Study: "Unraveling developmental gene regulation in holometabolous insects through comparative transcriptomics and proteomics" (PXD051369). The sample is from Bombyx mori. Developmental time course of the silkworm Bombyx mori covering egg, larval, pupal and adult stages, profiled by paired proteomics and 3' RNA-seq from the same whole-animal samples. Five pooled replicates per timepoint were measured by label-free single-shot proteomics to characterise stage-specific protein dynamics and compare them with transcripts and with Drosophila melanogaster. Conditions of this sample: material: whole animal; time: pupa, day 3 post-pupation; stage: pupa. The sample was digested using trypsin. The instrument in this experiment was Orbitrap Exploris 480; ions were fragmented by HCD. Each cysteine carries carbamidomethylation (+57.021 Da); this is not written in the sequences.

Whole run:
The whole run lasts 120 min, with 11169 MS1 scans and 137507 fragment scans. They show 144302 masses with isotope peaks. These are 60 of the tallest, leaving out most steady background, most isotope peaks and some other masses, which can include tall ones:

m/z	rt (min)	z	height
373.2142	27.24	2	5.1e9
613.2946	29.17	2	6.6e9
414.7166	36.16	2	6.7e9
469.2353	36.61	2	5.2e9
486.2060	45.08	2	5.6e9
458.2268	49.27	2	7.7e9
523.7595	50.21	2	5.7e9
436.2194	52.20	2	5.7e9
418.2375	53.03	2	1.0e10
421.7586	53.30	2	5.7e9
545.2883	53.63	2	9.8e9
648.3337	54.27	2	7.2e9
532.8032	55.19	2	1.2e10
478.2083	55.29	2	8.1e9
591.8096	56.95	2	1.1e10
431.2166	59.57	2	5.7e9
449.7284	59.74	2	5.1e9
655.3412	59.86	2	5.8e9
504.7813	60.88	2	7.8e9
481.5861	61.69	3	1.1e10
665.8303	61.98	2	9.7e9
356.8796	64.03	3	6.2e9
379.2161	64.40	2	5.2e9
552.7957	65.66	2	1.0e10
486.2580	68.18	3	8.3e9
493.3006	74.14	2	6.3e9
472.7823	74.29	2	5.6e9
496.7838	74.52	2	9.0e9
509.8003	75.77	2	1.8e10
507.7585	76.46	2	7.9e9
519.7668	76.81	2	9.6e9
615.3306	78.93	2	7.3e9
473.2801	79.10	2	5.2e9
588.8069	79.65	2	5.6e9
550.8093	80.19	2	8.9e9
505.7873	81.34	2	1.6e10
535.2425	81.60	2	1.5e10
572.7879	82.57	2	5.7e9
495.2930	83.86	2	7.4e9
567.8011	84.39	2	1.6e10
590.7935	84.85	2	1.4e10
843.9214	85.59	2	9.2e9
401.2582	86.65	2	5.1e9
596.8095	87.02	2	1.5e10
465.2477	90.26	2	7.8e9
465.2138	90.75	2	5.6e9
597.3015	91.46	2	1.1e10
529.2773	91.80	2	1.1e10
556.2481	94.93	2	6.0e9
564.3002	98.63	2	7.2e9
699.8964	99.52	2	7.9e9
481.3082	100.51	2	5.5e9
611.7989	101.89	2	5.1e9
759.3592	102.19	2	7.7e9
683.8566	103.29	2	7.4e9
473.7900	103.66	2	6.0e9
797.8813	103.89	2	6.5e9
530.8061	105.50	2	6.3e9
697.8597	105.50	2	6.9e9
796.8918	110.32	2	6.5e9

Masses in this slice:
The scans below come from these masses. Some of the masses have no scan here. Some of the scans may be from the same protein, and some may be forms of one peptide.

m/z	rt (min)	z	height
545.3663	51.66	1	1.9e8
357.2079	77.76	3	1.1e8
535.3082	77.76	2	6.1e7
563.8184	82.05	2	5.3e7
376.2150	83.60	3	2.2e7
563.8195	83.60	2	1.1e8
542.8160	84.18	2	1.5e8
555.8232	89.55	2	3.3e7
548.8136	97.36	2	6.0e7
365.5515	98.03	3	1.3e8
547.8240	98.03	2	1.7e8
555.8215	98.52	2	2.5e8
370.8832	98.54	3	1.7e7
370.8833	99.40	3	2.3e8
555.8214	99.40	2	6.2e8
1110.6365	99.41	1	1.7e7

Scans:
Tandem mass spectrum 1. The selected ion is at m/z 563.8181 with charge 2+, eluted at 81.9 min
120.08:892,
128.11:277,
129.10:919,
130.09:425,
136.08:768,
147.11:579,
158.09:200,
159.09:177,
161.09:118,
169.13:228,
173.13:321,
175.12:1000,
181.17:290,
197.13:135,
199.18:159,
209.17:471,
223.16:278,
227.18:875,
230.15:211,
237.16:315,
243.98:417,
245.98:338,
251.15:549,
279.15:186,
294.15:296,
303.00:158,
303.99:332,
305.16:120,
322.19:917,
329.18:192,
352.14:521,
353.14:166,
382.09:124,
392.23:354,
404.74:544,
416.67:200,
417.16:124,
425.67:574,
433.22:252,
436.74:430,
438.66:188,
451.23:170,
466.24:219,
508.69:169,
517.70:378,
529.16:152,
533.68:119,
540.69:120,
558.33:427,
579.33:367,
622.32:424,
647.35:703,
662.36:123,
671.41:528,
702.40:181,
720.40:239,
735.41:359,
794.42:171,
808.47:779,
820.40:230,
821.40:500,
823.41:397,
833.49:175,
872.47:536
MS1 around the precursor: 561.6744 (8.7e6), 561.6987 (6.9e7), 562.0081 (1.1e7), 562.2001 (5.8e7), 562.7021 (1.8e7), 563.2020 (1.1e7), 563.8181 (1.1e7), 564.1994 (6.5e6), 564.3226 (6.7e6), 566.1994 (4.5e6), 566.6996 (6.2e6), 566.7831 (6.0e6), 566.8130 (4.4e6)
Peptide candidates:
1) [Acetyl]-VIHLTNLM[Oxidation]K [85%]
From: Sex-specific storage-protein 1 (SP1, P09179)
Explained peaks: [(129.10, "y1-H2O"), (130.09, "y1-NH3"), (147.11, "y1"), (227.18, "a2"), (230.15, "y2-CH4SO"), (237.16, "b2-H2O"), (294.15, "y2"), (329.18, "internal LTN"), (392.23, "b3"), (404.74, "y7-CH4SO++"), (436.74, "y7++"), (466.24, "internal HLTN"), (558.33, "y5-CH4SO"), (622.32, "y5"), (671.41, "y6-CH4SO"), (702.40, "b6-H2O"), (720.40, "b6"), (735.41, "y6"), (808.47, "y7-CH4SO"), (833.49, "b7"), (872.47, "y7")]

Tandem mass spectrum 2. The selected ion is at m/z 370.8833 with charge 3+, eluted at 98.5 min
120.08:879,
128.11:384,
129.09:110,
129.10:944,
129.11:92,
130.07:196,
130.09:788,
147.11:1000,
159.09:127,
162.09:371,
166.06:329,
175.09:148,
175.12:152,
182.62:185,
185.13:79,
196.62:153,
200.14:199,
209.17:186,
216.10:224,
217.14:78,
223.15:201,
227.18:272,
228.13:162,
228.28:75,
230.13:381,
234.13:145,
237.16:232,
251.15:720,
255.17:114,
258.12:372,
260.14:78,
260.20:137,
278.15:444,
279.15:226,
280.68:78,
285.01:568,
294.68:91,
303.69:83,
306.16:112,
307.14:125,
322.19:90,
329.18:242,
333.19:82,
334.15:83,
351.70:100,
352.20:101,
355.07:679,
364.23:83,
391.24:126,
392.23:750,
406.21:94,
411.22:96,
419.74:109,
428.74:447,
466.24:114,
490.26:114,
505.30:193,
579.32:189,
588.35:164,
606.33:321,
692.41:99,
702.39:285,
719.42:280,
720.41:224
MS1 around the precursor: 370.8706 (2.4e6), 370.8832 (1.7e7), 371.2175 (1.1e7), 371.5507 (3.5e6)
Compared with scan 1, the neutral mass is about 15.99 Da lighter. The peaks in common include scan 1's b3, b6 and y1. Shifted by that mass, divided by the ion's charge: scan 1's y2 to 278.15, y5 to 606.33, y6 to 719.42, y7++ to 428.74.
Peptide candidates:
1) [Acetyl]-VIHLTNLMK [85%]
From: Sex-specific storage-protein 1 (SP1, P09179)
Explained peaks: [(129.10, "y1-H2O"), (130.09, "y1-NH3"), (147.11, "y1"), (196.62, "b3++"), (227.18, "a2"), (237.16, "b2-H2O"), (255.17, "b2"), (260.14, "y2-H2O"), (278.15, "y2"), (294.68, "b5-H2O++"), (303.69, "b5++"), (329.18, "internal LTN"), (351.70, "b6-H2O++"), (352.20, "b6-NH3++"), (364.23, "a3"), (391.24, "y3"), (392.23, "b3"), (419.74, "y7-H2O++"), (428.74, "y7++"), (466.24, "internal HLTN"), (588.35, "b5-H2O"), (606.33, "y5"), (702.39, "b6-H2O"), (719.42, "y6"), (720.41, "b6")]

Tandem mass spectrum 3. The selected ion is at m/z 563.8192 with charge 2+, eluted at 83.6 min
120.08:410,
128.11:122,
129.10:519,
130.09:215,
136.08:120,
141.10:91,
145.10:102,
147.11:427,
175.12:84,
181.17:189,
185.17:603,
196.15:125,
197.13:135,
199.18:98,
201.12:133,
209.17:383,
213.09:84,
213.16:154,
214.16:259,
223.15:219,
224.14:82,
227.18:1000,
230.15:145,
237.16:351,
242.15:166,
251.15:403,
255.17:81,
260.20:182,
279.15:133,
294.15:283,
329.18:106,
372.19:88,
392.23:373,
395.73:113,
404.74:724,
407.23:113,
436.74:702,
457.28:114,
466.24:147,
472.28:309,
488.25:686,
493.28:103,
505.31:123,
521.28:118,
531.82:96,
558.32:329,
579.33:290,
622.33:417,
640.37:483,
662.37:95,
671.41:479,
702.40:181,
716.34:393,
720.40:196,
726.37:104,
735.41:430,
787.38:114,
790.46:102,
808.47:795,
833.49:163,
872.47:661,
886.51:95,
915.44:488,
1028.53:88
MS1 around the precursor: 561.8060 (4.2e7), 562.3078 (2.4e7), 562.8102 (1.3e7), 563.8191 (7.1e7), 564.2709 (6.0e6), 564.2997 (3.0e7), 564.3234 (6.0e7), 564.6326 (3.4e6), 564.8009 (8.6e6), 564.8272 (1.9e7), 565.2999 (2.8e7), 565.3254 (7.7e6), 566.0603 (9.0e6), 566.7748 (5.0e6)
Same precursor as scan 1, but 2 min later. Shared peaks include scan 1's b6, b7, y1, y2, y5, y6, y7 and y7++.
Peptide candidates:
1) [Acetyl]-VIHLTNLM[Oxidation]K [90%]
From: Sex-specific storage-protein 1 (SP1, P09179)
Explained peaks: [(129.10, "y1-H2O"), (130.09, "y1-NH3"), (147.11, "y1"), (227.18, "a2"), (230.15, "y2-CH4SO"), (237.16, "b2-H2O"), (255.17, "b2"), (294.15, "y2"), (329.18, "internal LTN"), (392.23, "b3"), (404.74, "y7-CH4SO++"), (407.23, "y3"), (436.74, "y7++"), (457.28, "y4-CH4SO"), (466.24, "internal HLTN"), (493.28, "y8++"), (505.31, "b4"), (521.28, "y4"), (531.82, "prec-CH4SO++"), (558.32, "y5-CH4SO"), (622.33, "y5"), (671.41, "y6-CH4SO"), (702.40, "b6-H2O"), (720.40, "b6"), (735.41, "y6"), (808.47, "y7-CH4SO"), (833.49, "b7"), (872.47, "y7")]

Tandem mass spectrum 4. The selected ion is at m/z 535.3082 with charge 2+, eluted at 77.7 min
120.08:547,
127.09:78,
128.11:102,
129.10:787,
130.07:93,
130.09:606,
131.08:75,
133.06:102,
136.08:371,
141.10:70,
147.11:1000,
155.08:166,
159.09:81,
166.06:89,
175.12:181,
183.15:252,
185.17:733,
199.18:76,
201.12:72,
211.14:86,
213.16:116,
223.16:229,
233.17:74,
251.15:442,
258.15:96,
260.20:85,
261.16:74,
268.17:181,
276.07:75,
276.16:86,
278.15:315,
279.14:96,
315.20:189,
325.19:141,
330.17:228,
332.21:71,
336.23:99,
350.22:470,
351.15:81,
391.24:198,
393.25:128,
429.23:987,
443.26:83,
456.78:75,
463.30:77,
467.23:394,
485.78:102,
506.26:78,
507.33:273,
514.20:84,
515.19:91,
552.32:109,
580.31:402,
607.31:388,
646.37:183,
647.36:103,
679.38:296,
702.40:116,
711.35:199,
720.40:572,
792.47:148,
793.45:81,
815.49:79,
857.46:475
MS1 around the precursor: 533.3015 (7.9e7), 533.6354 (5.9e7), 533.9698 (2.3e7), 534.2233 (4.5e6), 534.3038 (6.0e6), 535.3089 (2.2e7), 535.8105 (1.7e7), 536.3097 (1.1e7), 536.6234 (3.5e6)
Relative to scan 2, this peptide measures about 41.03 Da lighter. Recurring here: scan 2's y1, y2 and y3. Shifted by that mass: that scan's b6 to 679.38.
Peptide candidates:
1) VIHLTN[Deamidated]LMK [99%]
From: Sex-specific storage-protein 1 (SP1, P09179)
Explained peaks: [(129.10, "y1-H2O"), (130.09, "y1-NH3"), (147.11, "y1"), (185.17, "a2"), (213.16, "b2"), (223.16, "internal IH-CO"), (251.15, "internal IH"), (278.15, "y2"), (330.17, "internal LTN[Deamidated]"), (332.21, "b3-H2O"), (350.22, "b3"), (391.24, "y3"), (429.23, "y7++"), (463.30, "b4"), (467.23, "internal HLTN[Deamidated]"), (485.78, "y8++"), (506.26, "y4"), (607.31, "y5"), (679.38, "b6"), (720.40, "y6"), (792.47, "b7"), (857.46, "y7")]

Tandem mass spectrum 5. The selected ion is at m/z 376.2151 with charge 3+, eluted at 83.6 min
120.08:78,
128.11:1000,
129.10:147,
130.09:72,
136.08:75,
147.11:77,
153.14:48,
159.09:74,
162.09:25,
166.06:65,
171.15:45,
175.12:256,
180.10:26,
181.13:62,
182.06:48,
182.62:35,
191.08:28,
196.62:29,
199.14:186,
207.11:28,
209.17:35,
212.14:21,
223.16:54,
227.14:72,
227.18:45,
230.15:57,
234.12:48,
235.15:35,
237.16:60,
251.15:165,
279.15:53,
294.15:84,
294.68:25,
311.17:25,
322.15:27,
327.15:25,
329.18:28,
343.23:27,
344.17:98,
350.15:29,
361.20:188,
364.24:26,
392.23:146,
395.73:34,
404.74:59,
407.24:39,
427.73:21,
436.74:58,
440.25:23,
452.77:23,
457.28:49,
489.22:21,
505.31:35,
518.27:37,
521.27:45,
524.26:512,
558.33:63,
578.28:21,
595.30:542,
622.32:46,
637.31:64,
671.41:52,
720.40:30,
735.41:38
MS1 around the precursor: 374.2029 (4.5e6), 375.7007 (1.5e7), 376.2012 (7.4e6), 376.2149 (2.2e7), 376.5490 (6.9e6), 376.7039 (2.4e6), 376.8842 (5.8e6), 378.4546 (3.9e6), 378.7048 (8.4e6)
Same neutral mass as scan 3, in a different charge state and at about the same time. The peaks in common include that scan's b6, y1, y2, y3, y4, y5, y6 and y7++.
Peptide candidates:
1) [Acetyl]-VIHLTNLM[Oxidation]K [85%]
From: Sex-specific storage-protein 1 (SP1, P09179)
Explained peaks: [(129.10, "y1-H2O"), (130.09, "y1-NH3"), (147.11, "y1"), (196.62, "b3++"), (227.18, "a2"), (230.15, "y2-CH4SO"), (237.16, "b2-H2O"), (294.15, "y2"), (294.68, "b5-H2O++"), (329.18, "y8+++"), (343.23, "y3-CH4SO"), (364.24, "a3"), (392.23, "b3"), (404.74, "y7-CH4SO++"), (407.24, "y3"), (427.73, "y7-H2O++"), (436.74, "y7++"), (457.28, "y4-CH4SO"), (505.31, "b4"), (521.27, "y4"), (558.33, "y5-CH4SO"), (622.32, "y5"), (671.41, "y6-CH4SO"), (720.40, "b6"), (735.41, "y6")]

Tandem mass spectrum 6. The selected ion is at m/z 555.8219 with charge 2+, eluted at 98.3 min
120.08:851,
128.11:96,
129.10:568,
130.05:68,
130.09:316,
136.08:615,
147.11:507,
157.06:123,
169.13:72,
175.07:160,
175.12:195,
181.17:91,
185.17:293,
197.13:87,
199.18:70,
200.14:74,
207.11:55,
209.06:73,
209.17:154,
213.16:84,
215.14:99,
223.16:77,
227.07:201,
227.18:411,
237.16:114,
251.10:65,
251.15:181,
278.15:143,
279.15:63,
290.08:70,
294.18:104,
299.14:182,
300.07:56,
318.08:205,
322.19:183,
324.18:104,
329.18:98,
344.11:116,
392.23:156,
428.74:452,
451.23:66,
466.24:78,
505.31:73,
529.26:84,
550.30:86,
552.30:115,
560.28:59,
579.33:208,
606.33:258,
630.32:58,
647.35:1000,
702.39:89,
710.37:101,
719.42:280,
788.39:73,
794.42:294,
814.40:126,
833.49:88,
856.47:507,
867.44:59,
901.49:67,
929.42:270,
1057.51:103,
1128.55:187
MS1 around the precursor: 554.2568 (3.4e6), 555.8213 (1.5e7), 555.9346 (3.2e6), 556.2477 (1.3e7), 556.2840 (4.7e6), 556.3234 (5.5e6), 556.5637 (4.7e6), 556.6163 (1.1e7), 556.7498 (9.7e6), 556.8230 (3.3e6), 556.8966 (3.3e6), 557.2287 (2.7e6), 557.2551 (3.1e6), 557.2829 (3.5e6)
Same neutral mass as scan 2, in a different charge state and at about the same time. Recurring here: that scan's b3, y1, y2, y5, y6 and y7++.
Peptide candidates:
1) [Acetyl]-VIHLTNLMK [85%]
From: Sex-specific storage-protein 1 (SP1, P09179)
Explained peaks: [(129.10, "y1-H2O"), (130.09, "y1-NH3"), (147.11, "y1"), (227.18, "a2"), (237.16, "b2-H2O"), (278.15, "y2"), (329.18, "internal LTN"), (392.23, "b3"), (428.74, "y7++"), (466.24, "internal HLTN"), (505.31, "b4"), (606.33, "y5"), (702.39, "b6-H2O"), (719.42, "y6"), (833.49, "b7"), (856.47, "y7")]

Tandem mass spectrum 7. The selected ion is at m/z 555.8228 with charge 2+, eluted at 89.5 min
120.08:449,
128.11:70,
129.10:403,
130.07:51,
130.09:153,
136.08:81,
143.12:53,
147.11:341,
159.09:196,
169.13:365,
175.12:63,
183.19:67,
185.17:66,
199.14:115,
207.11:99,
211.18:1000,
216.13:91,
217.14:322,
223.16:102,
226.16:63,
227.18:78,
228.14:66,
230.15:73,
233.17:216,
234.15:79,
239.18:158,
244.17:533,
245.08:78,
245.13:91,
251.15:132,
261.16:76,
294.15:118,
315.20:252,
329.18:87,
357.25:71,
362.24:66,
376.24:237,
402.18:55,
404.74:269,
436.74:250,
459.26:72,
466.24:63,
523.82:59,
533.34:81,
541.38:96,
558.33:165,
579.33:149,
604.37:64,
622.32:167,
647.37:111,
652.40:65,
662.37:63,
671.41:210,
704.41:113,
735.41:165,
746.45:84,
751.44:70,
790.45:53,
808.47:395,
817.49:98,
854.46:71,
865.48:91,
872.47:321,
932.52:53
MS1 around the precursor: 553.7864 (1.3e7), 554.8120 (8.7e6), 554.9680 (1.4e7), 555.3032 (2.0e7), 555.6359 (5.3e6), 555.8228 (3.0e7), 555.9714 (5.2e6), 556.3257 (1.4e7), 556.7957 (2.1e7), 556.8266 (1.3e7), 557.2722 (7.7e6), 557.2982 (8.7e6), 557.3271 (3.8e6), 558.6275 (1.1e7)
Compared with scan 1, this peptide measures about 15.99 Da lighter. Recurring here: scan 1's y1, y2, y5, y6, y7 and y7++. Shifted by that mass: scan 1's b3 to 376.24, b6 to 704.41, b7 to 817.49.
Peptide candidates:
1) [Delta:H(2)C(2)]-VIHLTNLM[Oxidation]K [85%]
From: Sex-specific storage-protein 1 (SP1, P09179)
Explained peaks: [(129.10, "y1-H2O"), (130.09, "y1-NH3"), (147.11, "y1"), (211.18, "a2"), (230.15, "y2-CH4SO"), (239.18, "b2"), (294.15, "y2"), (329.18, "internal LTN"), (376.24, "b3"), (404.74, "y7-CH4SO++"), (436.74, "y7++"), (466.24, "internal HLTN"), (523.82, "prec-CH4SO++"), (558.33, "y5-CH4SO"), (622.32, "y5"), (671.41, "y6-CH4SO"), (704.41, "b6"), (735.41, "y6"), (808.47, "y7-CH4SO"), (817.49, "b7"), (854.46, "y7-H2O"), (872.47, "y7")]

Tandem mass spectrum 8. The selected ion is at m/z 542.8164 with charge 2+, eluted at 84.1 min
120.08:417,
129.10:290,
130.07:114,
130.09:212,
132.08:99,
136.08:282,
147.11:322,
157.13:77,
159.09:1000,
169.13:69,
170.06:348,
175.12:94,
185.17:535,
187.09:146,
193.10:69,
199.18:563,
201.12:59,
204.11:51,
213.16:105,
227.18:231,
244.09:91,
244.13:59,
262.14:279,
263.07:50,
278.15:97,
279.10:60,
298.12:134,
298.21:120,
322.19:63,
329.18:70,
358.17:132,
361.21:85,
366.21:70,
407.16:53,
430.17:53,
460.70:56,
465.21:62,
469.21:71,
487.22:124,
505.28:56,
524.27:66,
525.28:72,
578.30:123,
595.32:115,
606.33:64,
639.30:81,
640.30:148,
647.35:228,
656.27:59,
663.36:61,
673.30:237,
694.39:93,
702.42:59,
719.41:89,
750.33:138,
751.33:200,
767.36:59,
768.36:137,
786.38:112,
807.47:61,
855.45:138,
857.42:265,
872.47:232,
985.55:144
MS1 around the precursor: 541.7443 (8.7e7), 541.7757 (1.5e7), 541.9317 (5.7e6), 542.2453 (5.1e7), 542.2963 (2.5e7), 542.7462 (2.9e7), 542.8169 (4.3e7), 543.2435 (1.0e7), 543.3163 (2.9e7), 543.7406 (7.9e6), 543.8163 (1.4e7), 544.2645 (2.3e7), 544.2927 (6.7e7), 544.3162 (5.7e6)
Compared with scan 7, this peptide measures about 26.01 Da lighter. Recurring here: that scan's y1 and y7. Shifted by that mass: scan 7's b2 to 213.16.
Peptide candidates:
1) VIH[Oxidation]LTNLMK [90%]
From: Sex-specific storage-protein 1 (SP1, P09179)
Explained peaks: [(129.10, "y1-H2O"), (130.09, "y1-NH3"), (147.11, "y1"), (185.17, "a2"), (213.16, "b2"), (278.15, "y2"), (329.18, "internal LTN"), (366.21, "b3"), (505.28, "y4"), (606.33, "y5"), (694.39, "b6"), (719.41, "y6"), (807.47, "b7"), (855.45, "y7-NH3"), (872.47, "y7"), (985.55, "y8")]

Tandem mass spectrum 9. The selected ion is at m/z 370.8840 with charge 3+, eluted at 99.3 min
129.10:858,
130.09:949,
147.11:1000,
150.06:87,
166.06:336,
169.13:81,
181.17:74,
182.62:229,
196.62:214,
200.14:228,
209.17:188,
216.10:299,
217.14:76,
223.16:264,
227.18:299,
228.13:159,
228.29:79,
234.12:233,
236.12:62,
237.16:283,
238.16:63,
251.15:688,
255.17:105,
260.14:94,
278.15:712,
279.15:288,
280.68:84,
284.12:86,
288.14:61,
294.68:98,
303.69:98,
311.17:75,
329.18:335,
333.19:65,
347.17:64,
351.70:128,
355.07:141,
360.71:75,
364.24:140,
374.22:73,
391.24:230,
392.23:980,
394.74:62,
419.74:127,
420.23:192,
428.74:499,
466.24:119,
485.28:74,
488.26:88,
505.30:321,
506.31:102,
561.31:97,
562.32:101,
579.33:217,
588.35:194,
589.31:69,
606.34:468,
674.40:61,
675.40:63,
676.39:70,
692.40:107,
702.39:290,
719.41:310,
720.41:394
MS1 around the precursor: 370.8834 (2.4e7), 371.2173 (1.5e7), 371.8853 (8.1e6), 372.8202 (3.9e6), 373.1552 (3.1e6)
Same neutral mass as scan 6, in a different charge state. Shared peaks include scan 6's b3, y1, y2, y5, y6 and y7++.
Peptide candidates:
1) [Acetyl]-VIHLTNLMK [85%]
From: Sex-specific storage-protein 1 (SP1, P09179)
Explained peaks: [(129.10, "y1-H2O"), (130.09, "y1-NH3"), (147.11, "y1"), (196.62, "b3++"), (200.14, "internal NL-CO"), (216.10, "internal TN"), (223.16, "internal IH-CO"), (227.18, "a2"), (228.13, "internal NL"), (237.16, "b2-H2O"), (251.15, "internal IH"), (255.17, "b2"), (260.14, "y2-H2O"), (278.15, "y2"), (294.68, "b5-H2O++"), (303.69, "b5++"), (311.17, "internal LTN-H2O"), (329.18, "internal LTN"), (351.70, "b6-H2O++"), (360.71, "b6++"), (364.24, "a3"), (374.22, "b3-H2O"), (391.24, "y3"), (392.23, "b3"), (419.74, "y7-H2O++"), (420.23, "y7-NH3++"), (428.74, "y7++"), (466.24, "internal HLTN"), (485.28, "y8++"), (488.26, "y4-NH3"), (588.35, "b5-H2O"), (589.31, "y5-NH3"), (606.34, "y5"), (702.39, "b6-H2O"), (719.41, "y6"), (720.41, "b6")]

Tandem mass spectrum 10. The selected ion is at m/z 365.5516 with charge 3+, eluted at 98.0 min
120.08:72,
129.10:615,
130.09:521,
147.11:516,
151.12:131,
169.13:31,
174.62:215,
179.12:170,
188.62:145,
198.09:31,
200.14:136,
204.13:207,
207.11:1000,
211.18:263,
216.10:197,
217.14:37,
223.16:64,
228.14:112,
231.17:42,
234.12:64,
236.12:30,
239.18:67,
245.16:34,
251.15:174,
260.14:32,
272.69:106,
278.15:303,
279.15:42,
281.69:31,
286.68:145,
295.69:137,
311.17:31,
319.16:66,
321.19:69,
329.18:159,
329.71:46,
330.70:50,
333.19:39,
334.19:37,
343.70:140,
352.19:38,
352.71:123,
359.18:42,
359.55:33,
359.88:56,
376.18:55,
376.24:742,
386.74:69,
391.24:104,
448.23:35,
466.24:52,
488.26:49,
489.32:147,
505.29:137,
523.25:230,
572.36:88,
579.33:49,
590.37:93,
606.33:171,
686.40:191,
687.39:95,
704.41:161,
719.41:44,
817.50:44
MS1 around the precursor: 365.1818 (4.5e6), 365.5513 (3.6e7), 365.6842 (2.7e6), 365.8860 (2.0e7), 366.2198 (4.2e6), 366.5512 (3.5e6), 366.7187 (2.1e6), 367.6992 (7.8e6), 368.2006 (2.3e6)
Against scan 7, the neutral mass is about 16.00 Da lighter. Recurring here: scan 7's b2, b3, b6, b7 and y1. Moved by the same mass: that scan's y2 to 278.15, y5 to 606.33, y6 to 719.41.
Peptide candidates:
1) [Delta:H(2)C(2)]-VIHLTNLMK [90%]
From: Sex-specific storage-protein 1 (SP1, P09179)
Explained peaks: [(129.10, "y1-H2O"), (130.09, "y1-NH3"), (147.11, "y1"), (188.62, "b3++"), (198.09, "internal TN-H2O"), (200.14, "internal NL-CO"), (211.18, "a2"), (216.10, "internal TN"), (223.16, "internal IH-CO"), (228.14, "internal NL"), (239.18, "b2"), (245.16, "b4++"), (251.15, "internal IH"), (260.14, "y2-H2O"), (278.15, "y2"), (286.68, "b5-H2O++"), (295.69, "b5++"), (311.17, "internal LTN-H2O"), (329.18, "internal LTN"), (343.70, "b6-H2O++"), (352.71, "b6++"), (359.18, "internal NLM"), (359.55, "prec-H2O+++"), (359.88, "prec-NH3+++"), (376.24, "b3"), (391.24, "y3"), (466.24, "internal HLTN"), (488.26, "y4-NH3"), (489.32, "b4"), (505.29, "y4"), (572.36, "b5-H2O"), (590.37, "b5"), (606.33, "y5"), (686.40, "b6-H2O"), (704.41, "b6"), (719.41, "y6"), (817.50, "b7")]

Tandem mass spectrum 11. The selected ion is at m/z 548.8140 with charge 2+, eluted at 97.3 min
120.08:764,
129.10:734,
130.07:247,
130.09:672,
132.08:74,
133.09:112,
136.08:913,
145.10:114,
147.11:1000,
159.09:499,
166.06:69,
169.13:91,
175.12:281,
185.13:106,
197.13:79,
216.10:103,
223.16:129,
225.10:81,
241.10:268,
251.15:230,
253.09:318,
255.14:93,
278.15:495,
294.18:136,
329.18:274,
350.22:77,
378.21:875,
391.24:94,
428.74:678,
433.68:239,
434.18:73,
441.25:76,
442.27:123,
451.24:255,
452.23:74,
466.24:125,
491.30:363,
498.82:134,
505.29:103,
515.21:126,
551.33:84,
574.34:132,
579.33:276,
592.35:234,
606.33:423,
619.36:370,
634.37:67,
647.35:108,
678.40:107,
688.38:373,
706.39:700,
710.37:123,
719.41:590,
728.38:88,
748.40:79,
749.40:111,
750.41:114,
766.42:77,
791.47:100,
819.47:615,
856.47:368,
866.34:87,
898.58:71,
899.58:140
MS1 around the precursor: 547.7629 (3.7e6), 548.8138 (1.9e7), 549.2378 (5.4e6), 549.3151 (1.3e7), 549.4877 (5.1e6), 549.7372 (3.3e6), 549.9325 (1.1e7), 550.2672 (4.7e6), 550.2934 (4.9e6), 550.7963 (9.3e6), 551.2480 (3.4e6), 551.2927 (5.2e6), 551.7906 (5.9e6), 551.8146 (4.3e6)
Against scan 10, the neutral mass is about 1.98 Da heavier. The peaks in common include scan 10's y1, y2, y3, y4, y5 and y6. Shifted by that mass: that scan's b3 to 378.21, b4 to 491.30, b5 to 592.35, b6 to 706.39, b7 to 819.47.
Peptide candidates:
1) [Formyl]-VIHLTNLMK [90%]
From: Sex-specific storage-protein 1 (SP1, P09179)
Explained peaks: [(129.10, "y1-H2O"), (130.09, "y1-NH3"), (147.11, "y1"), (216.10, "internal TN"), (223.16, "internal IH-CO"), (251.15, "internal IH"), (278.15, "y2"), (329.18, "internal LTN"), (350.22, "a3"), (378.21, "b3"), (391.24, "y3"), (428.74, "y7++"), (442.27, "internal LTNL"), (466.24, "internal HLTN"), (491.30, "b4"), (505.29, "y4"), (574.34, "b5-H2O"), (592.35, "b5"), (606.33, "y5"), (678.40, "a6"), (688.38, "b6-H2O"), (706.39, "b6"), (719.41, "y6"), (819.47, "b7"), (856.47, "y7")]

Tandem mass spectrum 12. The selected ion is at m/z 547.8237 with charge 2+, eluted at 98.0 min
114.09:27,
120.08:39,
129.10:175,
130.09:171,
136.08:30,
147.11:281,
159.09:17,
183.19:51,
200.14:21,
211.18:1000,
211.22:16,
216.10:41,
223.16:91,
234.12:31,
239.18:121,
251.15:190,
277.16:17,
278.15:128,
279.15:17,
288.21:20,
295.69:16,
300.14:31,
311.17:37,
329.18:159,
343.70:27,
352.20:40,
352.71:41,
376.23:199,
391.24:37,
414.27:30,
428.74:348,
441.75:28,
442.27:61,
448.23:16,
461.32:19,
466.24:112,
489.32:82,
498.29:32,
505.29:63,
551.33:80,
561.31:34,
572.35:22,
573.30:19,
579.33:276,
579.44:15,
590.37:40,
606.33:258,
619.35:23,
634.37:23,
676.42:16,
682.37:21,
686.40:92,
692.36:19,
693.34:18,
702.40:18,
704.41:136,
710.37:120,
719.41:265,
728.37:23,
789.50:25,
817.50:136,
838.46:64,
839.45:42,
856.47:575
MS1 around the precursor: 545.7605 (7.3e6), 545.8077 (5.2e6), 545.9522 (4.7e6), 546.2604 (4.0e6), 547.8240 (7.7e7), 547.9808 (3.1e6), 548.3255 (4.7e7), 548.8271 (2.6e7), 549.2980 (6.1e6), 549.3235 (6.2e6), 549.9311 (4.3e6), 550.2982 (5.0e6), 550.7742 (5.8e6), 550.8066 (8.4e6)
The same neutral mass as scan 10, in a different charge state and at about the same time. Recurring here: that scan's b6++, b7, y1, y2, y3, y4, y5 and y6.
Peptide candidates:
1) [Delta:H(2)C(2)]-VIHLTNLMK [85%]
From: Sex-specific storage-protein 1 (SP1, P09179)
Explained peaks: [(129.10, "y1-H2O"), (130.09, "y1-NH3"), (147.11, "y1"), (211.18, "a2"), (216.10, "internal TN"), (223.16, "internal IH-CO"), (239.18, "b2"), (251.15, "internal IH"), (278.15, "y2"), (295.69, "b5++"), (311.17, "internal LTN-H2O"), (329.18, "internal LTN"), (343.70, "b6-H2O++"), (352.20, "internal HLT"), (352.71, "b6++"), (376.23, "b3"), (391.24, "y3"), (428.74, "y7++"), (442.27, "internal LTNL"), (461.32, "a4"), (466.24, "internal HLTN"), (489.32, "b4"), (505.29, "y4"), (572.35, "b5-H2O"), (590.37, "b5"), (606.33, "y5"), (676.42, "a6"), (686.40, "b6-H2O"), (704.41, "b6"), (719.41, "y6"), (789.50, "a7"), (817.50, "b7"), (838.46, "y7-H2O"), (839.45, "y7-NH3"), (856.47, "y7")]

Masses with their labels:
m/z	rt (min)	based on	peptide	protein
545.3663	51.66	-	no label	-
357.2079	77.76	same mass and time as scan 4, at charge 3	VIHLTN[Deamidated]LMK	SP1
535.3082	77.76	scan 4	VIHLTN[Deamidated]LMK	SP1
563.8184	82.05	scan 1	[Acetyl]-VIHLTNLM[Oxidation]K	SP1
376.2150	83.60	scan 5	[Acetyl]-VIHLTNLM[Oxidation]K	SP1
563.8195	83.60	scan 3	[Acetyl]-VIHLTNLM[Oxidation]K	SP1
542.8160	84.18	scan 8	VIH[Oxidation]LTNLMK	SP1
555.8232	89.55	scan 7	[Delta:H(2)C(2)]-VIHLTNLM[Oxidation]K	SP1
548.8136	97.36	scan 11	[Formyl]-VIHLTNLMK	SP1
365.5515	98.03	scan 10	[Delta:H(2)C(2)]-VIHLTNLMK	SP1
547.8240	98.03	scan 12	[Delta:H(2)C(2)]-VIHLTNLMK	SP1
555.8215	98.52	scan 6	[Acetyl]-VIHLTNLMK	SP1
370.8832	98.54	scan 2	[Acetyl]-VIHLTNLMK	SP1
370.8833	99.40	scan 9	[Acetyl]-VIHLTNLMK	SP1
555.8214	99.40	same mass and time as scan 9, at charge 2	[Acetyl]-VIHLTNLMK	SP1
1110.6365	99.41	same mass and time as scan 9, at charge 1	[Acetyl]-VIHLTNLMK	SP1